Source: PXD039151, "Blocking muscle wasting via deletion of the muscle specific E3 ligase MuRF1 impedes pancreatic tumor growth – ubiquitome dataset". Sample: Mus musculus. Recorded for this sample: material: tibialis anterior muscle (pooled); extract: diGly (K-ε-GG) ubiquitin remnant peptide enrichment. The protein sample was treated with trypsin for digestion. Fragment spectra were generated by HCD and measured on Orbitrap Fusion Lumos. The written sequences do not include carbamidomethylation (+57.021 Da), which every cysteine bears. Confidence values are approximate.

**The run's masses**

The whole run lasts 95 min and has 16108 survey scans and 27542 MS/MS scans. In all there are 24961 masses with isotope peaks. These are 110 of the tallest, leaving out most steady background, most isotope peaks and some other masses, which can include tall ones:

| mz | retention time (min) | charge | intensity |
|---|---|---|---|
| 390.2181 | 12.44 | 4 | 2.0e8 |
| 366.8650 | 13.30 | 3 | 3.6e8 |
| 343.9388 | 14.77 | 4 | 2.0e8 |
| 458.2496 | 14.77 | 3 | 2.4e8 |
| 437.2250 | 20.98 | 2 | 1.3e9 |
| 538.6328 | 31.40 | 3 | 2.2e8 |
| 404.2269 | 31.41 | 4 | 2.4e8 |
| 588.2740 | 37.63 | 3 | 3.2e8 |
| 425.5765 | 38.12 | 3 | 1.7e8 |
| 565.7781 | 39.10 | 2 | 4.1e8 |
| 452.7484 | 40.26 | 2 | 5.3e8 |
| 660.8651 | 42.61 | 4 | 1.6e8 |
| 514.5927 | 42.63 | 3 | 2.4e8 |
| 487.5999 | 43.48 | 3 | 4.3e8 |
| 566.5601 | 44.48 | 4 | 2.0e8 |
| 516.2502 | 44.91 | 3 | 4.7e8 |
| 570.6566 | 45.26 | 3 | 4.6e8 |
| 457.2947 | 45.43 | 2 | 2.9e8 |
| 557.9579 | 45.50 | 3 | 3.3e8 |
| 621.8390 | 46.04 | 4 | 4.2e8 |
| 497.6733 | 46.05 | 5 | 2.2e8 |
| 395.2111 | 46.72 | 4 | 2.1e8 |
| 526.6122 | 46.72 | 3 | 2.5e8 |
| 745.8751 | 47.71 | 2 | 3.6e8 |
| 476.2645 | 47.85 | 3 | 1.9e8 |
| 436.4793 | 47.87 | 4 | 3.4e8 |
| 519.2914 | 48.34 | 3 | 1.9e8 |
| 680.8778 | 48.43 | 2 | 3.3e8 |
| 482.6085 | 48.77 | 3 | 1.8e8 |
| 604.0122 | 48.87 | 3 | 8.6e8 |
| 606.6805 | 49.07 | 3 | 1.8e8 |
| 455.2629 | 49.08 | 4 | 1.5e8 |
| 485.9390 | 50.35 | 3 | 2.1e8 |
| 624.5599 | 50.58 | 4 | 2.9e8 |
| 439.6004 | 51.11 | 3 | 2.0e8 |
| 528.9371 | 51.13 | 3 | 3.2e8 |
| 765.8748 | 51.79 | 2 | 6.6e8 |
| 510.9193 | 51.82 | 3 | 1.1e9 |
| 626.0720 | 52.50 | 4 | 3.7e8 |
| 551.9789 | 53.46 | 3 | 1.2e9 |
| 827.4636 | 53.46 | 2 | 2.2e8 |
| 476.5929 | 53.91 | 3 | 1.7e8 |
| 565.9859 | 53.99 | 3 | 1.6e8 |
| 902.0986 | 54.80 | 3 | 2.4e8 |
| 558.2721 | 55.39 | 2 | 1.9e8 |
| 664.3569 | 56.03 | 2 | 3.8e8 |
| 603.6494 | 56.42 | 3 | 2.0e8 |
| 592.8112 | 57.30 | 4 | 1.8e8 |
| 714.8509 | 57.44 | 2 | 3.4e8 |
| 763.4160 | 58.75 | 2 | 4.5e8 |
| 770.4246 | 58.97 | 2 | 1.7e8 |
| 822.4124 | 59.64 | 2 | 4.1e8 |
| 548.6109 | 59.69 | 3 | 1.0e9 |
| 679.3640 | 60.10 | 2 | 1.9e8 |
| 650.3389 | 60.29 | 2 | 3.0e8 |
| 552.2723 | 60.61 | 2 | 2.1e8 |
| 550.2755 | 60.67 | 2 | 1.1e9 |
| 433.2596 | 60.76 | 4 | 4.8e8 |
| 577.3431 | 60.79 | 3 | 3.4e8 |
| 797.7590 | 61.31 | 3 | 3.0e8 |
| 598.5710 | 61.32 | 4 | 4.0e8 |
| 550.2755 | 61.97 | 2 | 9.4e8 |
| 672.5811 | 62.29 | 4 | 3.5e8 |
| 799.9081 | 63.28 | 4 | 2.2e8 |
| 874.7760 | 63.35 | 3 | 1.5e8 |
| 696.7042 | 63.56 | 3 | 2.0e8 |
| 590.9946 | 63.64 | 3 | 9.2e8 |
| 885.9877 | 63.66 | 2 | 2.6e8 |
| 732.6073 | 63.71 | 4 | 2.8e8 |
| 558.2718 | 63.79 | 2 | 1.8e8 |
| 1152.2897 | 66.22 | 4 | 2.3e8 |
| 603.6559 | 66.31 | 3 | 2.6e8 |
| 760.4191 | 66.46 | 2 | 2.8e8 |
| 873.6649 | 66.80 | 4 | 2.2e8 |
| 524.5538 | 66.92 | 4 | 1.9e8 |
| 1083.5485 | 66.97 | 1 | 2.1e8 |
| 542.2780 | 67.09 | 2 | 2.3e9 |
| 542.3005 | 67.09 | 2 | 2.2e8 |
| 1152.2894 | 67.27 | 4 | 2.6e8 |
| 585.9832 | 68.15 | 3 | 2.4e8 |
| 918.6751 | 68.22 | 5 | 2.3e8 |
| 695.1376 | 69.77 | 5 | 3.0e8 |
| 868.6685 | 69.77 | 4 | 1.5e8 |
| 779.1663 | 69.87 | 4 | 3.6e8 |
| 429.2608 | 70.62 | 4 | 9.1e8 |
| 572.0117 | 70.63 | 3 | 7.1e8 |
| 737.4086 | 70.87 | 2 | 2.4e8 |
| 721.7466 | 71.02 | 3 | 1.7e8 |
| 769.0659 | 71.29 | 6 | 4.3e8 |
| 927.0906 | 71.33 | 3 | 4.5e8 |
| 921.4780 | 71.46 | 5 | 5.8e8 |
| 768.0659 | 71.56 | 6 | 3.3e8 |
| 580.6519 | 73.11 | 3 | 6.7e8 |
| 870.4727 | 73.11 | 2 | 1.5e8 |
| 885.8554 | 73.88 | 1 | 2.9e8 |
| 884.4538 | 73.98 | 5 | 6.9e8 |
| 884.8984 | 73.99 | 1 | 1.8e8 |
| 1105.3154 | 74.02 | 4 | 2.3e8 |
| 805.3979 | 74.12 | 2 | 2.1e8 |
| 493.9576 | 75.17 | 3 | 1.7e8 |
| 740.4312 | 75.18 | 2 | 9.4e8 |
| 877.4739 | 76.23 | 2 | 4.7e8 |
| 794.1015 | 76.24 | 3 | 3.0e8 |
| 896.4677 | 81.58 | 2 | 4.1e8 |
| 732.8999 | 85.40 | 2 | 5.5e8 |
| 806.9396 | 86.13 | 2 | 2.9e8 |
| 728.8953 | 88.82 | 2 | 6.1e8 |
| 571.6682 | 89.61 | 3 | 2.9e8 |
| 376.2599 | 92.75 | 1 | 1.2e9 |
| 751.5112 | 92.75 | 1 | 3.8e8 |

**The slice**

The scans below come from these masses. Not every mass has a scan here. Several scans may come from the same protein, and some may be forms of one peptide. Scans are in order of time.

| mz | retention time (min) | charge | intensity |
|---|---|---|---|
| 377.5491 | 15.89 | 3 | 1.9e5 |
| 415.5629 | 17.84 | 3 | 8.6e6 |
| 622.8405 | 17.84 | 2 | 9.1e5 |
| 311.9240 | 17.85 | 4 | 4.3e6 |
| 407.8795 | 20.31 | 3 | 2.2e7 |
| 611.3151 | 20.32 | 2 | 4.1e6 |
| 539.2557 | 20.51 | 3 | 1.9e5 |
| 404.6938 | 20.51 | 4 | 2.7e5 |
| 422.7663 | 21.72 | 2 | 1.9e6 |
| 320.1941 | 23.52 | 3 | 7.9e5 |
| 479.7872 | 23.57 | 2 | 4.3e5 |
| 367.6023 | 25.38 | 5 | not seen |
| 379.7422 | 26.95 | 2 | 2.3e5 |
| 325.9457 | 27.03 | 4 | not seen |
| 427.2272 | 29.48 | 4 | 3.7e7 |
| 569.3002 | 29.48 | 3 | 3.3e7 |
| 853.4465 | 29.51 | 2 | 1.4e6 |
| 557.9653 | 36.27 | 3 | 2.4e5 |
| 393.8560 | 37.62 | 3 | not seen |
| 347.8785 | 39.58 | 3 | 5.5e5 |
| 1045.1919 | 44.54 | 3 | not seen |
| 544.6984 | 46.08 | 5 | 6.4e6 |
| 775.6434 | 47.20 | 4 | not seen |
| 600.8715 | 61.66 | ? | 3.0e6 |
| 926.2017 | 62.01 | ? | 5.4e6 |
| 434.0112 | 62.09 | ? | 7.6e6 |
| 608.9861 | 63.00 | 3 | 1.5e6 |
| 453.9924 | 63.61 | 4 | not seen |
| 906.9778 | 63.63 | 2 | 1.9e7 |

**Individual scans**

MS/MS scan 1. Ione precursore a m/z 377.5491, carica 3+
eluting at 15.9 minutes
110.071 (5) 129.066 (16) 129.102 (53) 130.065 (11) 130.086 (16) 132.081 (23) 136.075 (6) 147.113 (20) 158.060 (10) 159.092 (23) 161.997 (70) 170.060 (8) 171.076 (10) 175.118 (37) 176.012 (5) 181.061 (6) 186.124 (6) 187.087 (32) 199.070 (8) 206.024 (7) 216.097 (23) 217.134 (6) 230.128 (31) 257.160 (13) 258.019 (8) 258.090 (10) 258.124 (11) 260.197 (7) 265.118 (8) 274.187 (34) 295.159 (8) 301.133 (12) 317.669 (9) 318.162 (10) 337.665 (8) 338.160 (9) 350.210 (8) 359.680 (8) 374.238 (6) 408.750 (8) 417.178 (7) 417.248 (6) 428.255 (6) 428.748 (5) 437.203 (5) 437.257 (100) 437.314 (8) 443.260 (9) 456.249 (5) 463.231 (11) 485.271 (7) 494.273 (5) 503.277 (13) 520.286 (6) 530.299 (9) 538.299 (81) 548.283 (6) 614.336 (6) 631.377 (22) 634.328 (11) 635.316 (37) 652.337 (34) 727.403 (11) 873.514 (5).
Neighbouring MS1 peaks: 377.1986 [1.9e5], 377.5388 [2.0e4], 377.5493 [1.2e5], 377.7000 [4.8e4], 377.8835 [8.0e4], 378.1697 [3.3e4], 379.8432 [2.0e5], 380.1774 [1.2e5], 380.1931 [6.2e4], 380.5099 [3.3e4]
Likeliest peptide: AWGGKKENLK
Assignment confidence: very high
Source protein: Fructose-bisphosphate aldolase A (Aldoa, P05064)
Peak annotations:
y1	147.113
y2	260.197
y3	374.238
y4	503.277
y5	631.377
y7(2+)	408.750
y8	873.514
y8(2+)	437.257
y9(2+)	530.299
b2	258.124
y1-H2O	129.102
y1-NH3	130.086
y4-H2O	485.271
y8-H2O(2+)	428.255
y8-NH3(2+)	428.748
a2	230.128
internal-GKKE	443.260
imm(W)	159.092

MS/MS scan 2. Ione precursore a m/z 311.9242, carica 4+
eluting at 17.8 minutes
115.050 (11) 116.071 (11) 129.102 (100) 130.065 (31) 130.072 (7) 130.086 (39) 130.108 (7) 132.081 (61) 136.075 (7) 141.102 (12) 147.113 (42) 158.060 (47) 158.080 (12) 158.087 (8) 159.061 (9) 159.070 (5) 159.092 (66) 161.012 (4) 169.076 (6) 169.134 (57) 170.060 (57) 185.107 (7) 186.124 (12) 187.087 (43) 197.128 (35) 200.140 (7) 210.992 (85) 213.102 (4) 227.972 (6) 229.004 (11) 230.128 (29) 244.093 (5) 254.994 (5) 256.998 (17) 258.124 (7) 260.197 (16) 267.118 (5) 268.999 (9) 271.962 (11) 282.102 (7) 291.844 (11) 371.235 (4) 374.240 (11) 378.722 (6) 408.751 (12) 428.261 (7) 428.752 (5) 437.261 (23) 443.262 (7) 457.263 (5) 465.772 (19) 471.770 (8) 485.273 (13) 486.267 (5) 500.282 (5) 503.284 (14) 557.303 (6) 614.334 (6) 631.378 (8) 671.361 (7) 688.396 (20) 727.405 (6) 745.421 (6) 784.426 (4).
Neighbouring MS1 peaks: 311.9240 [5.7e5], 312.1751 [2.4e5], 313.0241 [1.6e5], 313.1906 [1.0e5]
Against scan 1, this peptide measures about 114.04 Da heavier. Recurring here: that scan's b2, y1, y2, y3, y4 and y5. Moved by the same mass, divided by the ion's charge: that scan's y7(2+) to 465.772.
Likeliest peptide: AWGGK(gg)KENLK
Assignment confidence: low
Runners-up: AWGGKK(gg)ENLK (very low)
Source protein: Fructose-bisphosphate aldolase A (Aldoa, P05064)
Peak annotations for the leading candidate:
y1	147.113
y2	260.197
y3	374.240
y4	503.284
y5	631.378
y6(2+)	437.261
y6(3+)	291.844
y7(2+)	465.772
b2	258.124
y1-H2O	129.102
y1-NH3	130.086
y4-H2O	485.273
y6-H2O(2+)	428.261
y6-NH3(2+)	428.752
y7-NH3(2+)	457.263
a2	230.128
internal-K(gg)KE	500.282
internal-GK(gg)KE	557.303
imm(W)	159.092

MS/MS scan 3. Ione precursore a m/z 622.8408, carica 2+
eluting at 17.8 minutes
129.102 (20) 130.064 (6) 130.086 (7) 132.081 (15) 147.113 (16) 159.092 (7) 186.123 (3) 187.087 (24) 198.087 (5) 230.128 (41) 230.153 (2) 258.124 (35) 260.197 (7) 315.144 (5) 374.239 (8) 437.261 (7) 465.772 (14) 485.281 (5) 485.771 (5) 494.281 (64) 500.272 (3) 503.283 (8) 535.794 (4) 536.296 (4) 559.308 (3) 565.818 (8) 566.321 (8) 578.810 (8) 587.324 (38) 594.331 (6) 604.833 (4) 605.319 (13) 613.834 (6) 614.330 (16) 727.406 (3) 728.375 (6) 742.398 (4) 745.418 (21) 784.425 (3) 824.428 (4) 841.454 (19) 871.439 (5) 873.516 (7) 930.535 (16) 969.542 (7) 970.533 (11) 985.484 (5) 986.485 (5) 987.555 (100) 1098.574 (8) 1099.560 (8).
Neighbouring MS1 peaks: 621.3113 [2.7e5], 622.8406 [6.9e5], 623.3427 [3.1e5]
Compared with scan 1, this peptide measures about 114.04 Da heavier. Shared peaks include that scan's b2, y1, y2, y3 and y4. Moved by the same mass, divided by the ion's charge: scan 1's y5 to 745.418, y7(2+) to 465.772, y8 to 987.555, y8(2+) to 494.281, y9(2+) to 587.324.
Likeliest peptide: AWGGKK(gg)ENLK
Assignment confidence: very high
Source protein: Fructose-bisphosphate aldolase A (Aldoa, P05064)
Peak annotations:
y1	147.113
y2	260.197
y3	374.239
y4	503.283
y5	745.418
y6	873.516
y6(2+)	437.261
y7	930.535
y7(2+)	465.772
y8	987.555
y8(2+)	494.281
y9(2+)	587.324
b2	258.124
b3	315.144
b6	742.398
b7	871.439
b8	985.484
b9	1098.574
y1-H2O	129.102
y1-NH3	130.086
y5-H2O	727.406
y8-H2O	969.542
y8-NH3	970.533
y8-NH3(2+)	485.771
y9-NH3(2+)	578.810
a2	230.128
precursor-H2O(2+)	613.834
precursor-NH3(2+)	614.330
internal-GK	186.123
internal-GGKK(gg)	485.281
imm(W)	159.092
b8 M+1	986.485

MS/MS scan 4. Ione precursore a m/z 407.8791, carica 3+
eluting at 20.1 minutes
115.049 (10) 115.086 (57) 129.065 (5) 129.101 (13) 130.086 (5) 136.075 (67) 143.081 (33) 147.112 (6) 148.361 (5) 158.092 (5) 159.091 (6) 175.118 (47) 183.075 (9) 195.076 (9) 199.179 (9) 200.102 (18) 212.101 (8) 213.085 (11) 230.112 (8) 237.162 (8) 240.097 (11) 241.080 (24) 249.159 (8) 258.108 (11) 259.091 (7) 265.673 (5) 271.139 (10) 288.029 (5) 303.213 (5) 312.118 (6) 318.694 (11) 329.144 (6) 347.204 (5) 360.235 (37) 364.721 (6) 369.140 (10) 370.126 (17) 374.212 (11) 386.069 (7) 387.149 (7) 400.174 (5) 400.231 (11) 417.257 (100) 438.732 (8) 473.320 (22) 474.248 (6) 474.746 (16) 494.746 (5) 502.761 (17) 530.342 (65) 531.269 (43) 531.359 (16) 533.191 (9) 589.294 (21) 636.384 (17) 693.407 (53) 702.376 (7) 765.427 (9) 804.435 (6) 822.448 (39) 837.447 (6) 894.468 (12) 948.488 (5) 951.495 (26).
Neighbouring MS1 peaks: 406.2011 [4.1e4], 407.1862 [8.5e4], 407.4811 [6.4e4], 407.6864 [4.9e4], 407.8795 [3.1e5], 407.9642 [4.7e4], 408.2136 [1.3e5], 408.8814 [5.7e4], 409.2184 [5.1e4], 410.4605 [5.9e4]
Likeliest peptide: AAQEEYIK(gg)R
Assignment confidence: very high
Source protein: Fructose-bisphosphate aldolase A (Aldoa, P05064)
Peak annotations:
y1	175.118
y2	417.257
y3	530.342
y3(2+)	265.673
y4	693.407
y4(2+)	347.204
y5	822.448
y6	951.495
b2	143.081
b3	271.139
y1-NH3	158.092
y2-NH3	400.231
y5-H2O	804.435
y7-H2O(2+)	531.269
a2	115.086
internal-AQ	200.102
internal-QE-CO	230.112
internal-QE-H2O	240.097
internal-EE-H2O	241.080
internal-QE	258.108
internal-EE	259.091
internal-AQE	329.144
internal-QEE-H2O	369.140
internal-QEE	387.149
imm(Y)	136.075

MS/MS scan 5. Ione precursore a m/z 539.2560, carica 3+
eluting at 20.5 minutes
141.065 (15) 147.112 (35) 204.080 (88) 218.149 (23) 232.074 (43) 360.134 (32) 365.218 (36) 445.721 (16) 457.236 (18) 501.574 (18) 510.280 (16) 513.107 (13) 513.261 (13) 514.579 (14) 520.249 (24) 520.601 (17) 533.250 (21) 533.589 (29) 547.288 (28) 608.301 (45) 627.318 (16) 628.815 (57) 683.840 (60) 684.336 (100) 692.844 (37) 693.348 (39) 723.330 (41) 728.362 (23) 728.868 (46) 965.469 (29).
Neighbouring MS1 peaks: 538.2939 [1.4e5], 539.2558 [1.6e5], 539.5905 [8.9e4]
Likeliest peptide: CAQYKK(gg)DGADFAK
Assignment confidence: high
Runners-up: CAQYK(gg)KDGADFAK (very low)
Source protein: Fructose-bisphosphate aldolase A (Aldoa, P05064) (or a close relative)
Peak annotations for the leading candidate:
y1	147.112
y2	218.149
y3	365.218
y6	608.301
y7	723.330
y8	965.469
y9(2+)	547.288
y10(2+)	628.815
y11(2+)	692.844
y12(2+)	728.362
b2	232.074
b3	360.134
y11-H2O(2+)	683.840
y11-NH3(2+)	684.336
a2	204.080
y11(2+) M+1	693.348

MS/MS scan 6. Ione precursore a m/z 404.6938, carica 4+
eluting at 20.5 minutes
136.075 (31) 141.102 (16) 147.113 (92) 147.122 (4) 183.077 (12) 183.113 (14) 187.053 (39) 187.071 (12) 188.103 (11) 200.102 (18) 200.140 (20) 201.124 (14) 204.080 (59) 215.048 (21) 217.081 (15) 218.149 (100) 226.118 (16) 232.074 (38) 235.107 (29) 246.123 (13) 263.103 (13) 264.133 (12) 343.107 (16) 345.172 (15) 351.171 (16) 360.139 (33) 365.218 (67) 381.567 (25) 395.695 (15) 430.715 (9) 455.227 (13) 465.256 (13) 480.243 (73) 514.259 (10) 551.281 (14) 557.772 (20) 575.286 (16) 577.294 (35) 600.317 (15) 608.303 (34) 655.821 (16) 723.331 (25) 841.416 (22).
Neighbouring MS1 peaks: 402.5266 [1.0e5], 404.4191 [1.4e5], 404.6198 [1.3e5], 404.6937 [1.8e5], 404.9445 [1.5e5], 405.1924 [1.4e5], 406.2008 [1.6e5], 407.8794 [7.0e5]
Same neutral mass as scan 5, in a different charge state and at about the same time. Shared peaks include scan 5's b2, y1, y2, y3, y6 and y7.
Likeliest peptide: CAQYKK(gg)DGADFAK
Assignment confidence: low
Runners-up: CAQYK(gg)KDGADFAK (low)
Source protein: Fructose-bisphosphate aldolase A (Aldoa, P05064) (or a close relative)
Peak annotations for the leading candidate:
y1	147.113
y2	218.149
y3	365.218
y3(2+)	183.113
y4	480.243
y5	551.281
y6	608.303
y7	723.331
b2	232.074
y2-H2O	200.140
y2-NH3	201.124
b3-NH3	343.107
a2	204.080
internal-AD	187.071
internal-AQ	200.102
internal-DF-CO	235.107
internal-DF	263.103
imm(Y)	136.075

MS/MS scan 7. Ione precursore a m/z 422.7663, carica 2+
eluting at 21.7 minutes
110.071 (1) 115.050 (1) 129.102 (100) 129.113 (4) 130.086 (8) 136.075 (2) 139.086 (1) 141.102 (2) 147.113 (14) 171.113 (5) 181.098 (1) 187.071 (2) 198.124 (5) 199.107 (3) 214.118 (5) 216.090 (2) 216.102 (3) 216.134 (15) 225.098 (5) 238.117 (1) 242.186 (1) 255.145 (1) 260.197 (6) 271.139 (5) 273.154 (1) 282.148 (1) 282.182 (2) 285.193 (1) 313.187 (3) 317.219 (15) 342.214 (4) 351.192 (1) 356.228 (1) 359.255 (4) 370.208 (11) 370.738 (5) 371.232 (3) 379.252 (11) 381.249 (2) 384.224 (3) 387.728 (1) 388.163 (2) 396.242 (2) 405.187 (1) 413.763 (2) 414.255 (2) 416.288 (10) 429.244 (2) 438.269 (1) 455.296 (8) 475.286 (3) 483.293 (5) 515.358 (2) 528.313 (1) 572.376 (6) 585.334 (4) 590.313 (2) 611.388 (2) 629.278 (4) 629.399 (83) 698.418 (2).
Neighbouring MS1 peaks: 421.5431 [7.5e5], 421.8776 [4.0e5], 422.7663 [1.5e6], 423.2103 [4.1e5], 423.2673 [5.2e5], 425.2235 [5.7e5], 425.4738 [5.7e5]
Likeliest peptide: SKGGVVGIK
Assignment confidence: very high
Source protein: Fructose-bisphosphate aldolase A (Aldoa, P05064)
Peak annotations:
y1	147.113
y2	260.197
y3	317.219
y4	416.288
y5	515.358
y6	572.376
y7	629.399
y8(2+)	379.252
b2	216.134
b3	273.154
b5	429.244
b6	528.313
b7	585.334
b8	698.418
y1-H2O	129.102
y1-NH3	130.086
y2-H2O	242.186
y8-NH3(2+)	370.738
b2-H2O	198.124
b2-NH3	199.107
b3-H2O	255.145
precursor-H2O(2+)	413.763
precursor-NH3(2+)	414.255
internal-GG	115.050
internal-GI	171.113
internal-GGV	214.118
internal-GGVV	313.187
internal-KGGV	342.214

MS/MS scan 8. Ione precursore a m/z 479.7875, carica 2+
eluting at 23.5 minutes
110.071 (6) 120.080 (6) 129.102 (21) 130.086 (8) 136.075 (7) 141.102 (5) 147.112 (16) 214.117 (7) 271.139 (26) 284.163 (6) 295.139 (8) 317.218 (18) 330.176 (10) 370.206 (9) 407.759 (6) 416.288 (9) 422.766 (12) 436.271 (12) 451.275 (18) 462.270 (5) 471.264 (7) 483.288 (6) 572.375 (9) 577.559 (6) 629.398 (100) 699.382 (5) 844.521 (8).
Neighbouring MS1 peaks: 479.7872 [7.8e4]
Compared with scan 7, the neutral mass is about 114.04 Da heavier. Shared peaks include that scan's y1, y3, y4, y6 and y7. Shifted by that mass, divided by the ion's charge: that scan's b2 to 330.176, b7 to 699.382, y8(2+) to 436.271.
Likeliest peptide: SK(gg)GGVVGIK
Assignment confidence: very high
Source protein: Fructose-bisphosphate aldolase A (Aldoa, P05064)
Peak annotations:
y1	147.112
y3	317.218
y4	416.288
y6	572.375
y7	629.398
y8(2+)	436.271
b2	330.176
b7	699.382
y1-H2O	129.102
y1-NH3	130.086
internal-GGV	214.117

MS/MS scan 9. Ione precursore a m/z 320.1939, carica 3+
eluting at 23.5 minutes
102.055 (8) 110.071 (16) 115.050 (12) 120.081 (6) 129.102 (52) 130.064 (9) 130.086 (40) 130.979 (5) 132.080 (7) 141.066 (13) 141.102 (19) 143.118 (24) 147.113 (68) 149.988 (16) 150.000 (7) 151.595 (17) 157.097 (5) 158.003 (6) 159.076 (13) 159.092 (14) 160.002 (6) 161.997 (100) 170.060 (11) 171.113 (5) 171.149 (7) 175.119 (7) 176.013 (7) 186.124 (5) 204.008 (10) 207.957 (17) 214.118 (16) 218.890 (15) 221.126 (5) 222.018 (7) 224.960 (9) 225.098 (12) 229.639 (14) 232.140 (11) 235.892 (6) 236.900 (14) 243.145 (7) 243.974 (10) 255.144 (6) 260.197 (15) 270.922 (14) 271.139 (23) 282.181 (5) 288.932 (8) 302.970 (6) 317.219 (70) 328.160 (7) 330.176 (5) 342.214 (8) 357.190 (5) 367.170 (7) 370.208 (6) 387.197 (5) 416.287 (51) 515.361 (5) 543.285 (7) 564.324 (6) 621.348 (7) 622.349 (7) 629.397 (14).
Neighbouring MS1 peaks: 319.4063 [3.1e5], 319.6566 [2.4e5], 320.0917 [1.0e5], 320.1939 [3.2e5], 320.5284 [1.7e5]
Same neutral mass as scan 8, in a different charge state and at about the same time. The peaks in common include that scan's b2, y1, y3, y4 and y7.
Likeliest peptide: SK(gg)GGVVGIK
Assignment confidence: very high
Source protein: Fructose-bisphosphate aldolase A (Aldoa, P05064)
Peak annotations:
y1	147.113
y2	260.197
y3	317.219
y4	416.287
y5	515.361
y7	629.397
b2	330.176
b3	387.197
b5	543.285
y1-H2O	129.102
y1-NH3	130.086
internal-GGV	214.118
internal-K(gg)GG	357.190

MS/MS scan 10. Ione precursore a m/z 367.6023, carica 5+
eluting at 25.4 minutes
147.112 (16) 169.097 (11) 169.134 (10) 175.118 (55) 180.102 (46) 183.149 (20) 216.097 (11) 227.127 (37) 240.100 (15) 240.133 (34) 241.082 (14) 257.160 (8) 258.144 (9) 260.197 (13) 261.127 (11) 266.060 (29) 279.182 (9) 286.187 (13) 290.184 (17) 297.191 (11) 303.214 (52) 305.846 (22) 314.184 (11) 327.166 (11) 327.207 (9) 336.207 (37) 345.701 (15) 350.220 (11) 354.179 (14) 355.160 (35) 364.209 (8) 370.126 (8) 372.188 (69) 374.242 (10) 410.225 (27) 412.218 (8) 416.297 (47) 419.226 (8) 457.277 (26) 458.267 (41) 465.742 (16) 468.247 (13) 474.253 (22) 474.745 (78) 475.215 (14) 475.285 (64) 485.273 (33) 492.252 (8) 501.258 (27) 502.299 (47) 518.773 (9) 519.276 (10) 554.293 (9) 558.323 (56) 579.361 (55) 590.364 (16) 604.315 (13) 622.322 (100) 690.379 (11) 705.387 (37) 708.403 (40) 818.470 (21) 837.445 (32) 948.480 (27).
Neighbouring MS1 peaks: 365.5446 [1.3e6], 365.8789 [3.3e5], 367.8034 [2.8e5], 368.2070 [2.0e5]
Likeliest peptide: KENLK(gg)AAQEEYIKR
Assignment confidence: very high
Source protein: Fructose-bisphosphate aldolase A (Aldoa, P05064)
Peak annotations:
y1	175.118
y2	303.214
y3	416.297
y4	579.361
y4(2+)	290.184
y5	708.403
y6	837.445
y6(2+)	419.226
y8(2+)	518.773
y9(2+)	554.293
b2	258.144
b3	372.188
b4	485.273
b5(2+)	364.209
y2-NH3	286.187
y5-H2O(2+)	345.701
y6-H2O(2+)	410.225
y7-NH3	948.480
y7-H2O(2+)	474.253
y7-NH3(2+)	474.745
b2-H2O	240.133
b3-H2O	354.179
b3-NH3	355.160
b4-NH3	468.247
a4	457.277
internal-K(gg)A	314.184
y8(2+) M+1	519.276

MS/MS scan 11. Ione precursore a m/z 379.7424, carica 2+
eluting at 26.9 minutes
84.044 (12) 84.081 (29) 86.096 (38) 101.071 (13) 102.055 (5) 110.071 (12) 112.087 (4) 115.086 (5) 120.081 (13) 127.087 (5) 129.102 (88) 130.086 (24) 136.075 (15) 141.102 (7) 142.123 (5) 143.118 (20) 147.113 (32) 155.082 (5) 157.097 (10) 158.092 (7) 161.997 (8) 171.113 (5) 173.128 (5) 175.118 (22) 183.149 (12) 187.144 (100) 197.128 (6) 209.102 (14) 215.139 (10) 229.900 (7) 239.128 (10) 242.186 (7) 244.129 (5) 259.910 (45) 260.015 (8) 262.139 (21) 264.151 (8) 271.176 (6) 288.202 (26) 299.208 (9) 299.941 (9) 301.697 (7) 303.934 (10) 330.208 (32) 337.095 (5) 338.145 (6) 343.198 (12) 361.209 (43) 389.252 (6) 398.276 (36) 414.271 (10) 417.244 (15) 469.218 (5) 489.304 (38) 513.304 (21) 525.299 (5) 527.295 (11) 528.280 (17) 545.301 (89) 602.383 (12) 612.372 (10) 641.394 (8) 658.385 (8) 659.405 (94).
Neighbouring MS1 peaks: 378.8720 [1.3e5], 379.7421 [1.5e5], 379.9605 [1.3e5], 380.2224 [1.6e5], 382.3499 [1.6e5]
Likeliest peptide: VGIKVDK
Assignment confidence: very high
Source protein: Fructose-bisphosphate aldolase A (Aldoa, P05064) (or a close relative)
Peak annotations:
y1	147.113
y2	262.139
y3	361.209
y4	489.304
y5	602.383
y5(2+)	301.697
y6	659.405
y6(2+)	330.208
b2	157.097
b4	398.276
b6	612.372
y1-NH3	130.086
y2-H2O	244.129
y3-H2O	343.198
y6-H2O	641.394
a2	129.102
a3	242.186
internal-GI-CO	143.118
internal-GI	171.113
internal-GIK	299.208
imm(K-NH3)	84.081
imm(L/I)	86.096

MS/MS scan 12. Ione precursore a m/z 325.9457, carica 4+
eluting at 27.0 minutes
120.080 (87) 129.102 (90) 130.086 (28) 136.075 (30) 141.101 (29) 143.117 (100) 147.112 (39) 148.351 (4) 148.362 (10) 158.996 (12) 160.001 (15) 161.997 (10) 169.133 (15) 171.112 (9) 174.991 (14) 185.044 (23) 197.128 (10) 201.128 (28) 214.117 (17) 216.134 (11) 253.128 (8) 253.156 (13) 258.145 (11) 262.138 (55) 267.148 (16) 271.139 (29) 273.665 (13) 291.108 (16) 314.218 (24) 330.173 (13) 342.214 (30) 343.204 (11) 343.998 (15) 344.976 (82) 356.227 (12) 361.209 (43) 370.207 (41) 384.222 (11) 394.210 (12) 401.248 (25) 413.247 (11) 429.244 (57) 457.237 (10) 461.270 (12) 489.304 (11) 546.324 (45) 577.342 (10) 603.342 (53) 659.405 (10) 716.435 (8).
Relative to scan 7, this peptide measures about 456.24 Da heavier. Shared peaks include scan 7's b2, b5 and y1. Shifted by that mass: scan 7's y2 to 716.435 (y5 here).
Likeliest peptide: SKGGVVGIK(gg)VDK
Assignment confidence: very high
Source protein: Fructose-bisphosphate aldolase A (Aldoa, P05064)
Peak annotations:
y1	147.112
y2	262.138
y3	361.209
y4	603.342
y5	716.435
b2	216.134
b4	330.173
b5	429.244
y1-H2O	129.102
y1-NH3	130.086
a5	401.248
internal-GGV	214.117
internal-KGGV	342.214
internal-GIK(gg)	413.247
internal-K(gg)VD	457.237

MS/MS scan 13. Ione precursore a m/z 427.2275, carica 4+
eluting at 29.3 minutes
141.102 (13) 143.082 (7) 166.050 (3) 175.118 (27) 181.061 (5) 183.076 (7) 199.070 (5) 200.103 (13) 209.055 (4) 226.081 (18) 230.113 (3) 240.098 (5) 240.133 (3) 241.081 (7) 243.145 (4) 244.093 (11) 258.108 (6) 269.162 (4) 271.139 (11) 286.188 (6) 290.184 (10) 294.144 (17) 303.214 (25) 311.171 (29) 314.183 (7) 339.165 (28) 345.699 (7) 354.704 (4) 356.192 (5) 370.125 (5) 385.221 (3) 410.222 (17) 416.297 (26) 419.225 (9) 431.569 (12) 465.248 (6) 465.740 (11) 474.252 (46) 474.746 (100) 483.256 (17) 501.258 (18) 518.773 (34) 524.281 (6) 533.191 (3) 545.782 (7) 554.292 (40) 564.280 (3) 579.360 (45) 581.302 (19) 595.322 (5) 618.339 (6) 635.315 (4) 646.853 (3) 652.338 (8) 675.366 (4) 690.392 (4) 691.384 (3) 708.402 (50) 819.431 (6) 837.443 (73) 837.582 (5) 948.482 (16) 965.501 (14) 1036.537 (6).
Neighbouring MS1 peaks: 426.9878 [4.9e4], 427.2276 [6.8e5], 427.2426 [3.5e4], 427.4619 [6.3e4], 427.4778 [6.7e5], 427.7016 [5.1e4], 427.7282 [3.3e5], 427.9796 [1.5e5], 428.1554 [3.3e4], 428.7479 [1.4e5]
Compared with scan 10, this peptide measures about 128.09 Da lighter. Recurring here: that scan's y3, y4, y4(2+), y5, y6, y6(2+), y8(2+) and y9(2+). Moved by the same mass: scan 10's b3 to 244.093 (b2 here).
Likeliest peptide: ENLK(gg)AAQEEYIKR
Assignment confidence: very high
Source protein: Fructose-bisphosphate aldolase A (Aldoa, P05064)
Peak annotations:
y1	175.118
y2	303.214
y3	416.297
y4	579.360
y4(2+)	290.184
y5	708.402
y5(2+)	354.704
y6	837.443
y6(2+)	419.225
y7	965.501
y7(2+)	483.256
y8	1036.537
y8(2+)	518.773
y9(2+)	554.292
y10(2+)	675.366
b2	244.093
y2-NH3	286.188
y5-H2O	690.392
y5-H2O(2+)	345.699
y6-H2O	819.431
y6-H2O(2+)	410.222
y7-NH3	948.482
y7-H2O(2+)	474.252
y7-NH3(2+)	474.746
y9-NH3(2+)	545.782
b2-H2O	226.081
b3-H2O	339.165
b4-H2O	581.302
b5-H2O	652.338
internal-AA	143.082
internal-AQ	200.103
internal-QE-CO	230.113
internal-QE-H2O	240.098
internal-QE	258.108
internal-AAQ	271.139
internal-K(gg)A	314.183
internal-K(gg)AA	385.221

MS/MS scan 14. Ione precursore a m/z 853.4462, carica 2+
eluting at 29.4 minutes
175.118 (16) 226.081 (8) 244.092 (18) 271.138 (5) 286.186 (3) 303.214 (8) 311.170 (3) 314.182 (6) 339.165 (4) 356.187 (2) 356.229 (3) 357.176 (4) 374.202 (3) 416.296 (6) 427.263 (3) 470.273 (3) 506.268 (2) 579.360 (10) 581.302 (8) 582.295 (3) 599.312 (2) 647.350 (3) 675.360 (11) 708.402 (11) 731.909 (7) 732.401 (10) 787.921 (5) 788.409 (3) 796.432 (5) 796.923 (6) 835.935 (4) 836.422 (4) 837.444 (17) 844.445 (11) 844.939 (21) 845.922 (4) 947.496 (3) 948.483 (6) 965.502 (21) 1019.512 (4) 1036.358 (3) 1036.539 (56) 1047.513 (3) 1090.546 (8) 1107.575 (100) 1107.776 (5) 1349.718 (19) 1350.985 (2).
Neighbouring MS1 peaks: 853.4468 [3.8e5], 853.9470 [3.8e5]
The same neutral mass as scan 13, at another charge and at about the same time. The peaks in common include scan 13's y2, y3, y4, y5, y6, y7, y8 and y10(2+).
Likeliest peptide: ENLK(gg)AAQEEYIKR
Assignment confidence: very high
Source protein: Fructose-bisphosphate aldolase A (Aldoa, P05064)
Peak annotations:
y1	175.118
y2	303.214
y3	416.296
y4	579.360
y5	708.402
y6	837.444
y7	965.502
y8	1036.539
y9	1107.575
y10	1349.718
y10(2+)	675.360
y11(2+)	731.909
b2	244.092
b3	357.176
b4	599.312
y2-NH3	286.186
y7-H2O	947.496
y7-NH3	948.483
y8-NH3	1019.512
y9-NH3	1090.546
b2-H2O	226.081
b3-H2O	339.165
b4-H2O	581.302
precursor-H2O(2+)	844.445
precursor-NH3(2+)	844.939
internal-AAQ	271.138
internal-K(gg)A	314.182
internal-LK(gg)	356.229
internal-LK(gg)A	427.263
internal-NLK(gg)	470.273

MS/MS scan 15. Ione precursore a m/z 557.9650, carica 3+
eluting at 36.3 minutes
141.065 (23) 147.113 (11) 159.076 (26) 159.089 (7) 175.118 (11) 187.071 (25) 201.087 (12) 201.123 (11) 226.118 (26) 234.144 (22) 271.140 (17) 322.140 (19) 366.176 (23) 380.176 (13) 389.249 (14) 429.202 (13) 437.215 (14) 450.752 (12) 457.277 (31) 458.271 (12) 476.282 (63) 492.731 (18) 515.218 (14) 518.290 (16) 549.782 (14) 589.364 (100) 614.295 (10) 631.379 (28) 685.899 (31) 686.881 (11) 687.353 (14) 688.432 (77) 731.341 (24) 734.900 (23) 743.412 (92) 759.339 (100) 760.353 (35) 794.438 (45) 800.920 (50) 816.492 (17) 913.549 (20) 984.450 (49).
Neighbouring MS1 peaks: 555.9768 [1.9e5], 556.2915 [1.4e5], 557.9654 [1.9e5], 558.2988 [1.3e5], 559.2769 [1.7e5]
Likeliest peptide: ADDGRPFPQVIK(gg)SK
Assignment confidence: very high
Source protein: Fructose-bisphosphate aldolase A (Aldoa, P05064)
Peak annotations:
y1	147.113
y2	234.144
y3	476.282
y4	589.364
y5	688.432
y6	816.492
y7	913.549
y7(2+)	457.277
y11(2+)	685.899
y12(2+)	743.412
y13(2+)	800.920
b2	187.071
b5	515.218
b7	759.339
b7(2+)	380.176
b9	984.450
b9(2+)	492.731
y3-H2O	458.271
y12-NH3(2+)	734.900
a2	159.076
a7	731.341
internal-PQ	226.118

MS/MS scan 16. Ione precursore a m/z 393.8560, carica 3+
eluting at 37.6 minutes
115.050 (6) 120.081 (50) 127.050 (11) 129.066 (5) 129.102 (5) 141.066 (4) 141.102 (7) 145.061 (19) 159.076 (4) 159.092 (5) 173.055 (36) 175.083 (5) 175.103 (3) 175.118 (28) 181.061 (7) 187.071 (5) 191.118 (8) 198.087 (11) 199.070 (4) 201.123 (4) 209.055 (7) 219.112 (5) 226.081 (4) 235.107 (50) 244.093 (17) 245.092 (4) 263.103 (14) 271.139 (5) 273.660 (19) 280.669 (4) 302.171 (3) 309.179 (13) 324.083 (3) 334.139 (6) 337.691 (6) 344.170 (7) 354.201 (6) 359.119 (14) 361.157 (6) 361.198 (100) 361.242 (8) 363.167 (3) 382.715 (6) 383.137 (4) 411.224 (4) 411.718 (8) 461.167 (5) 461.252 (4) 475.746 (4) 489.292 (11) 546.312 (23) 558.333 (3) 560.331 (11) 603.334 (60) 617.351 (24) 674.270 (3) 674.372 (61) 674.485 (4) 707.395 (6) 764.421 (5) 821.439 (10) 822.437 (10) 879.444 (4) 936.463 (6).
Likeliest peptide: DGADFAK(gg)WR
Assignment confidence: very high
Source protein: Fructose-bisphosphate aldolase A (Aldoa, P05064) (or a close relative)
Peak annotations:
y1	175.118
y2	361.198
y3	603.334
y3(2+)	302.171
y4	674.372
y4(2+)	337.691
y5	821.439
y5(2+)	411.224
y6	936.463
b2	173.055
b3	244.093
b4	359.119
y2-NH3	344.170
b3-H2O	226.081
a2	145.061
internal-GA	129.066
internal-AD-CO	159.076
internal-AD	187.071
internal-FA-CO	191.118
internal-FA	219.112
internal-DF-CO	235.107
internal-DF	263.103
internal-ADF	334.139
internal-FAK(gg)	461.252
imm(F)	120.081
imm(W)	159.092
y5 M+1	822.437

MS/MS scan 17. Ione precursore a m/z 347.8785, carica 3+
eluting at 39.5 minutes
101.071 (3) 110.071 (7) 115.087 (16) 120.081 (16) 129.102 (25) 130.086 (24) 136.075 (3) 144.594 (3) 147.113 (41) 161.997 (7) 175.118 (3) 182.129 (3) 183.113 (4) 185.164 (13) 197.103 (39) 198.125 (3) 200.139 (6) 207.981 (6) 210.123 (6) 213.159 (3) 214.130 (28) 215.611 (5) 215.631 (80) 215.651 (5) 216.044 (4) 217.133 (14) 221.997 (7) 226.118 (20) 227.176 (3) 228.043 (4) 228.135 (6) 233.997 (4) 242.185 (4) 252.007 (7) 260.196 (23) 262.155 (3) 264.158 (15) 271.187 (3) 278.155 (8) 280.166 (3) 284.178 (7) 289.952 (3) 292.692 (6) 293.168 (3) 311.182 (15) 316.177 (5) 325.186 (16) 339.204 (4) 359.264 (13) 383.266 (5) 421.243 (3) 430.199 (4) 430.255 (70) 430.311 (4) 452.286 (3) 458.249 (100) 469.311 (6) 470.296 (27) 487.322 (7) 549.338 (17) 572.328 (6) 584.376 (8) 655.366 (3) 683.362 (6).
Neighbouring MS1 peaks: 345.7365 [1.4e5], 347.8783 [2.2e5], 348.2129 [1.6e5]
Likeliest peptide: GRPFPQVIK
Assignment confidence: very high
Source protein: Fructose-bisphosphate aldolase A (Aldoa, P05064)
Peak annotations:
y1	147.113
y2	260.196
y3	359.264
y4	487.322
y5	584.376
y5(2+)	292.692
b2	214.130
b3	311.182
b4	458.249
b5(2+)	278.155
b6	683.362
y1-H2O	129.102
y1-NH3	130.086
y2-H2O	242.185
y4-H2O	469.311
y4-NH3	470.296
y5-NH3(2+)	284.178
b2-NH3	197.103
b3-H2O	293.168
a4	430.255
a6	655.366
internal-VI-CO	185.164
internal-PQ-CO	198.125
internal-QV-CO	200.139
internal-VI	213.159
internal-PQ	226.118
internal-QV	228.135
internal-PQV	325.186
imm(Q)	101.071
imm(F)	120.081

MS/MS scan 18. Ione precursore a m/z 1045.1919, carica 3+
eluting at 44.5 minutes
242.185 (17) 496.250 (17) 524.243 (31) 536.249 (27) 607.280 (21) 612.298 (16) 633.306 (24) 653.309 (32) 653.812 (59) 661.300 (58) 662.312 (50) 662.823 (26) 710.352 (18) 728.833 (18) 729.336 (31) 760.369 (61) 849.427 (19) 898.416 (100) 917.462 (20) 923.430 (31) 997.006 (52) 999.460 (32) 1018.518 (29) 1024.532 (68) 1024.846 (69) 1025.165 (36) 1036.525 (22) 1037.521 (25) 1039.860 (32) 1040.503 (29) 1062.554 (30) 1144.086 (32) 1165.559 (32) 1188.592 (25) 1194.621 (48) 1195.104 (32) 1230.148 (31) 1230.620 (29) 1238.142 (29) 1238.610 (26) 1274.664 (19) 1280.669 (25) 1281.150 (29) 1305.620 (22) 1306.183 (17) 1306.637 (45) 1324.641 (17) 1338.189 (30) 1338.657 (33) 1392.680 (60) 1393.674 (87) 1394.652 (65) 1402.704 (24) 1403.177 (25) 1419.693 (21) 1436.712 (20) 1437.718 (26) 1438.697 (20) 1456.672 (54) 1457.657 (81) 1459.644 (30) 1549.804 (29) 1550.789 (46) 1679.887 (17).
Likeliest peptide: ALSDHHVYLEGTLLKPNM(ox)VTPGHACTQK
Assignment confidence: very high
Source protein: Fructose-bisphosphate aldolase A (Aldoa, P05064)
Peak annotations:
y4	536.249
y5	607.280
y8	898.416
y9	999.460
y13	1456.672
y13(2+)	728.833
y15(2+)	849.427
b5	524.243
b6	661.300
b7	760.369
b8	923.430
b9	1036.525
b10	1165.559
b12(2+)	662.312
b13	1436.712
b14	1549.804
b18(2+)	1018.518
y19-H2O(2+)	1040.503
b12-H2O	1305.620
b12-H2O(2+)	653.309
a5	496.250
a6	633.306
y13(2+) M+1	729.336
b9 M+1	1037.521
b13 M+1	1437.718

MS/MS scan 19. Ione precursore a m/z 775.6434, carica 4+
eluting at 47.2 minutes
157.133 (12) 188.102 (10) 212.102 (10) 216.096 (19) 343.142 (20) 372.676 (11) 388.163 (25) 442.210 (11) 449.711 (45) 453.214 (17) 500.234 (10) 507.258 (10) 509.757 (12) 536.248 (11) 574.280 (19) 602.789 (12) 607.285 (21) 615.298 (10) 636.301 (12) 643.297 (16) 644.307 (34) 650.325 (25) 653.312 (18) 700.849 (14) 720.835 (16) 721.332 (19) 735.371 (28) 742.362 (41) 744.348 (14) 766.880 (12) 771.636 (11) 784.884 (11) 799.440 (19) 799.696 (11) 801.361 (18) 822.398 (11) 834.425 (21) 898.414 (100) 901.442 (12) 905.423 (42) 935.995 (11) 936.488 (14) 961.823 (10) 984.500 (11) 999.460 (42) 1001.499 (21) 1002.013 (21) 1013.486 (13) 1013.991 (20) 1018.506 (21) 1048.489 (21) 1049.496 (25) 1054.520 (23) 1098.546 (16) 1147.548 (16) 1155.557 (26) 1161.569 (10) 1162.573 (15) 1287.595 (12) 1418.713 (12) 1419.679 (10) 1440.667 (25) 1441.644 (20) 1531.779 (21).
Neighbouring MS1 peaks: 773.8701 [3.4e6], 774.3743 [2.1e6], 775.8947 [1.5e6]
Against scan 18, the neutral mass is about 34.01 Da lighter. The peaks in common include scan 18's y4, y5, y8 and y9. Moved by the same mass, divided by the ion's charge: that scan's b18(2+) to 1001.499.
Likeliest peptide: ALSD(-h2o)HHVYLEGTLLKPNMVTPGHACTQK
Assignment confidence: low
Runners-up: ALS(-h2o)DHHVYLEGTLLKPNMVTPGHACTQK (very low)
Source protein: Fructose-bisphosphate aldolase A (Aldoa, P05064)
Peak annotations for the leading candidate:
y4	536.248
y5	607.285
y6	744.348
y6(2+)	372.676
y7	801.361
y8	898.414
y8(2+)	449.711
y9	999.460
y9(2+)	500.234
y10	1098.546
y11(2+)	615.298
y13	1440.667
y13(2+)	720.835
y14(2+)	784.884
b6	643.297
b7	742.362
b8	905.423
b8(2+)	453.214
b9	1018.506
b9(2+)	509.757
b10	1147.548
b10(2+)	574.280
b11(2+)	602.789
b12(2+)	653.312
b13	1418.713
b14	1531.779
b17(2+)	935.995
b18(2+)	1001.499
b12-H2O	1287.595
b12-H2O(2+)	644.307
b13-H2O(2+)	700.849
a2	157.133
internal-PN	212.102
internal-PNM	343.142
internal-PNMV	442.210
y13(2+) M+1	721.332

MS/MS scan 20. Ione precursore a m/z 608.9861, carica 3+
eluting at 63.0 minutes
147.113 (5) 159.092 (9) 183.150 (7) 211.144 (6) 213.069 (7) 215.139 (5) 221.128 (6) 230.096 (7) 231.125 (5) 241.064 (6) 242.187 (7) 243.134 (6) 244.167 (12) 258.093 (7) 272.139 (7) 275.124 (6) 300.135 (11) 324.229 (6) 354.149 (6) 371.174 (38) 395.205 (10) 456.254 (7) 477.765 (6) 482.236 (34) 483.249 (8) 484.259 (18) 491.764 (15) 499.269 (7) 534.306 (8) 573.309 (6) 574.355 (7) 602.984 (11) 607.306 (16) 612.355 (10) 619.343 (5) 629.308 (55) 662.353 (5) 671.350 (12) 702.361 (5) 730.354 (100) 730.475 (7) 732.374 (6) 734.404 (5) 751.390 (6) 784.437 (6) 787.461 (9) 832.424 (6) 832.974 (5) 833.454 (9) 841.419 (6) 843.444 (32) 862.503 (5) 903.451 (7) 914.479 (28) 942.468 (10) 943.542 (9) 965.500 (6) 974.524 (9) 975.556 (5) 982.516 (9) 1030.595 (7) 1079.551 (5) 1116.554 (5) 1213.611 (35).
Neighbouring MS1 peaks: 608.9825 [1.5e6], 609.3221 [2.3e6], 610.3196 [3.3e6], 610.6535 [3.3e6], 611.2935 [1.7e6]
Likeliest peptide: CPLLKPW(ox)ALTFSYGR
Assignment confidence: moderate
Runners-up: CPLLKP(ox)WALTFSYGR (very low)
Source protein: Fructose-bisphosphate aldolase A (Aldoa, P05064)
Peak annotations for the leading candidate:
y3	395.205
y4	482.236
y5	629.308
y6	730.354
y7	843.444
y8	914.479
y9	1116.554
y10	1213.611
y10(2+)	607.306
y11(2+)	671.350
y13(2+)	784.437
y14(2+)	832.974
b2	258.093
b3	371.174
b4	484.259
b5	612.355
b8	982.516
b8(2+)	491.764
y11-H2O(2+)	662.353
b8-NH3	965.500
b8-NH3(2+)	483.249
a2	230.096
precursor-H2O(3+)	602.984
internal-PL-CO	183.150
internal-PL	211.144
internal-LT	215.139
internal-LK	242.187
internal-PW(ox)-CO	272.139
internal-PW(ox)	300.135
internal-PLL	324.229
internal-KPW(ox)A	499.269
internal-PW(ox)ALTF	732.374
imm(W)	159.092

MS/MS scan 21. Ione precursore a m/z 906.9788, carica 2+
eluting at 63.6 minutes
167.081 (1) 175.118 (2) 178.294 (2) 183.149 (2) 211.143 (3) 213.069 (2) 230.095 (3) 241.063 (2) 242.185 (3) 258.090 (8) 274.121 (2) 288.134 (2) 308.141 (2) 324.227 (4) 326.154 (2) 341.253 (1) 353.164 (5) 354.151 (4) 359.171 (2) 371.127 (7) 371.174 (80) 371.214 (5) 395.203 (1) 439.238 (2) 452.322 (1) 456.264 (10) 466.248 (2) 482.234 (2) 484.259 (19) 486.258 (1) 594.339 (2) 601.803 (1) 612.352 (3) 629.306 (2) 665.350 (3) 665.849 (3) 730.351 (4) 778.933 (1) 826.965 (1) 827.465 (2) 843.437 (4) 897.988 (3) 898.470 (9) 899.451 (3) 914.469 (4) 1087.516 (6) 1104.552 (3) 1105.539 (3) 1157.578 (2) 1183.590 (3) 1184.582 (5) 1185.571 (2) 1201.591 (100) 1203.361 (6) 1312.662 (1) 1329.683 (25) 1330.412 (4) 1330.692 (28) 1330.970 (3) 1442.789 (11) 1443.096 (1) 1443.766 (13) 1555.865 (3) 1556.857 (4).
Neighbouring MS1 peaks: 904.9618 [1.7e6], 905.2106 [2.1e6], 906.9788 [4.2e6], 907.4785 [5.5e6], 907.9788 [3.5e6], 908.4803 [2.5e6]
Likeliest peptide: CPLLKPW(kyn)ALTFSYGR
Assignment confidence: high
Source protein: Fructose-bisphosphate aldolase A (Aldoa, P05064)
Peak annotations:
y1	175.118
y3	395.203
y4	482.234
y5	629.306
y6	730.351
y7	843.437
y8	914.469
y9	1104.552
y10	1201.591
y11	1329.683
y11(2+)	665.350
y12	1442.789
y13	1555.865
y14(2+)	826.965
b2	258.090
b3	371.174
b4	484.259
b5	612.352
y9-NH3	1087.516
y10-H2O	1183.590
y10-NH3	1184.582
y11-NH3	1312.662
b3-H2O	353.164
b4-H2O	466.248
b5-H2O	594.339
a2	230.095
a4	456.264
precursor-NH3(2+)	898.470
internal-PL-CO	183.149
internal-PL	211.143
internal-LK	242.185
internal-PW(kyn)	288.134
internal-PLL	324.227
internal-PW(kyn)A	359.171
internal-PLLK	452.322
y11(2+) M+1	665.849
y14(2+) M+1	827.465
y11 M+1	1330.692
y13 M+1	1556.857

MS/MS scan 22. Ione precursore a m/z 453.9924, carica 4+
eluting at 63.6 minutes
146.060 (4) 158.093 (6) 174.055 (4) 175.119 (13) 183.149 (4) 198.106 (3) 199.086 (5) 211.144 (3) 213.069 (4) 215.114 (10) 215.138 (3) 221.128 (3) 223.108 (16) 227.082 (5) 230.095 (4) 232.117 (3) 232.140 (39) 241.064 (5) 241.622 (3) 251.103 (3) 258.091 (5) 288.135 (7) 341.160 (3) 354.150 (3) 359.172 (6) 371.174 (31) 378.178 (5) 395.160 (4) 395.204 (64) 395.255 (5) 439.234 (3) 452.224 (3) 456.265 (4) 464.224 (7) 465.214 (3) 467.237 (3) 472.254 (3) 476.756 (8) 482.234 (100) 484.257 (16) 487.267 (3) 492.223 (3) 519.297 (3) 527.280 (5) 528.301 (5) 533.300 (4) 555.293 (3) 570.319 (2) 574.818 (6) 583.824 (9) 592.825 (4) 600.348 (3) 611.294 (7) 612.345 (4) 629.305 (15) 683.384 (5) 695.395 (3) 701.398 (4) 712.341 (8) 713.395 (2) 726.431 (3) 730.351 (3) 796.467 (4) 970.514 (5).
The same neutral mass as scan 21, at another charge and at about the same time. Shared peaks include scan 21's b2, b3, b4, y1, y3, y4, y5 and y6.
Likeliest peptide: CPLLKPW(kyn)ALTFSYGR
Assignment confidence: moderate
Source protein: Fructose-bisphosphate aldolase A (Aldoa, P05064), if the peptide is right
Peak annotations:
y1	175.119
y2	232.140
y3	395.204
y3(2+)	198.106
y4	482.234
y4(2+)	241.622
y5	629.305
y6	730.351
y13(3+)	519.297
b2	258.091
b3	371.174
b4	484.257
b8	970.514
b10(2+)	592.825
y1-NH3	158.093
y2-NH3	215.114
y3-NH3	378.178
y4-H2O	464.224
y4-NH3	465.214
y5-H2O	611.294
y6-H2O	712.341
b8-H2O(2+)	476.756
b9-H2O(2+)	533.300
b10-H2O(2+)	583.824
a2	230.095
a4	456.265
internal-PL-CO	183.149
internal-PL	211.144
internal-LT	215.138
internal-SY-CO	223.108
internal-SY	251.103
internal-PW(kyn)	288.135
internal-PW(kyn)A	359.172
internal-PW(kyn)AL	472.254
internal-KPW(kyn)A	487.267

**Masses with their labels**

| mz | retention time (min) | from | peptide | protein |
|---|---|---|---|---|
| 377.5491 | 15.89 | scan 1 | AWGGKKENLK | Aldoa |
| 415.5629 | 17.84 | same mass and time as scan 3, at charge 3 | AWGGKK(gg)ENLK | Aldoa |
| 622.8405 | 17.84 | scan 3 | AWGGKK(gg)ENLK | Aldoa |
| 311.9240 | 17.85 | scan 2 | AWGGK(gg)KENLK (site uncertain) | Aldoa |
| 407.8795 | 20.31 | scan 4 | AAQEEYIK(gg)R | Aldoa |
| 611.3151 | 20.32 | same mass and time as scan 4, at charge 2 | AAQEEYIK(gg)R | Aldoa |
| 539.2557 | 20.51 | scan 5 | CAQYKK(gg)DGADFAK (site uncertain) | Aldoa (or a close relative) |
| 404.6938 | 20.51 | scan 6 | CAQYKK(gg)DGADFAK (site uncertain) | Aldoa (or a close relative) |
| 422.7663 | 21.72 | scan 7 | SKGGVVGIK | Aldoa |
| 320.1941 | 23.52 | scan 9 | SK(gg)GGVVGIK | Aldoa |
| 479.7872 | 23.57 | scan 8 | SK(gg)GGVVGIK | Aldoa |
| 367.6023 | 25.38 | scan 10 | KENLK(gg)AAQEEYIKR | Aldoa |
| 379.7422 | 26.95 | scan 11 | VGIKVDK | Aldoa (or a close relative) |
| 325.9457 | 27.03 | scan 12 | SKGGVVGIK(gg)VDK | Aldoa |
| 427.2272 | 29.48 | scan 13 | ENLK(gg)AAQEEYIKR | Aldoa |
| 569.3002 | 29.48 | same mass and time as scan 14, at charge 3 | ENLK(gg)AAQEEYIKR | Aldoa |
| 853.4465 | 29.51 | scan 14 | ENLK(gg)AAQEEYIKR | Aldoa |
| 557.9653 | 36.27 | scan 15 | ADDGRPFPQVIK(gg)SK | Aldoa |
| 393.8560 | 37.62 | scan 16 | DGADFAK(gg)WR | Aldoa (or a close relative) |
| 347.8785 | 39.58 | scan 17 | GRPFPQVIK | Aldoa |
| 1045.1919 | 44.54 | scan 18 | ALSDHHVYLEGTLLKPNM(ox)VTPGHACTQK | Aldoa |
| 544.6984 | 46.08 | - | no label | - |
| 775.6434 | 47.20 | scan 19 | ALSD(-h2o)HHVYLEGTLLKPNMVTPGHACTQK (site uncertain) | Aldoa |
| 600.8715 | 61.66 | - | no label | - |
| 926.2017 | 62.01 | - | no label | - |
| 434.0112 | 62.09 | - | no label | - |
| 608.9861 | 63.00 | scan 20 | CPLLKPW(ox)ALTFSYGR (site uncertain) | Aldoa |
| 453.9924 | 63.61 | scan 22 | CPLLKPW(kyn)ALTFSYGR (uncertain) | Aldoa, if the peptide is right |
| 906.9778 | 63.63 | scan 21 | CPLLKPW(kyn)ALTFSYGR | Aldoa |

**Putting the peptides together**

- Scans 1, 2, 3, 4, 5, 6, 7, 8, 9, 10, 11, 12, 13, 14, 15, 16, 17, 18, 19, 20 and 21: 13 peptides of Fructose-bisphosphate aldolase A (Aldoa, P05064). These scans cover residues 88-111, 135-149, 216-243, 290-304 and 313-331 of its 364 residues. 3 of the peptides could also come from a close relative. Scan 22 may belong here too.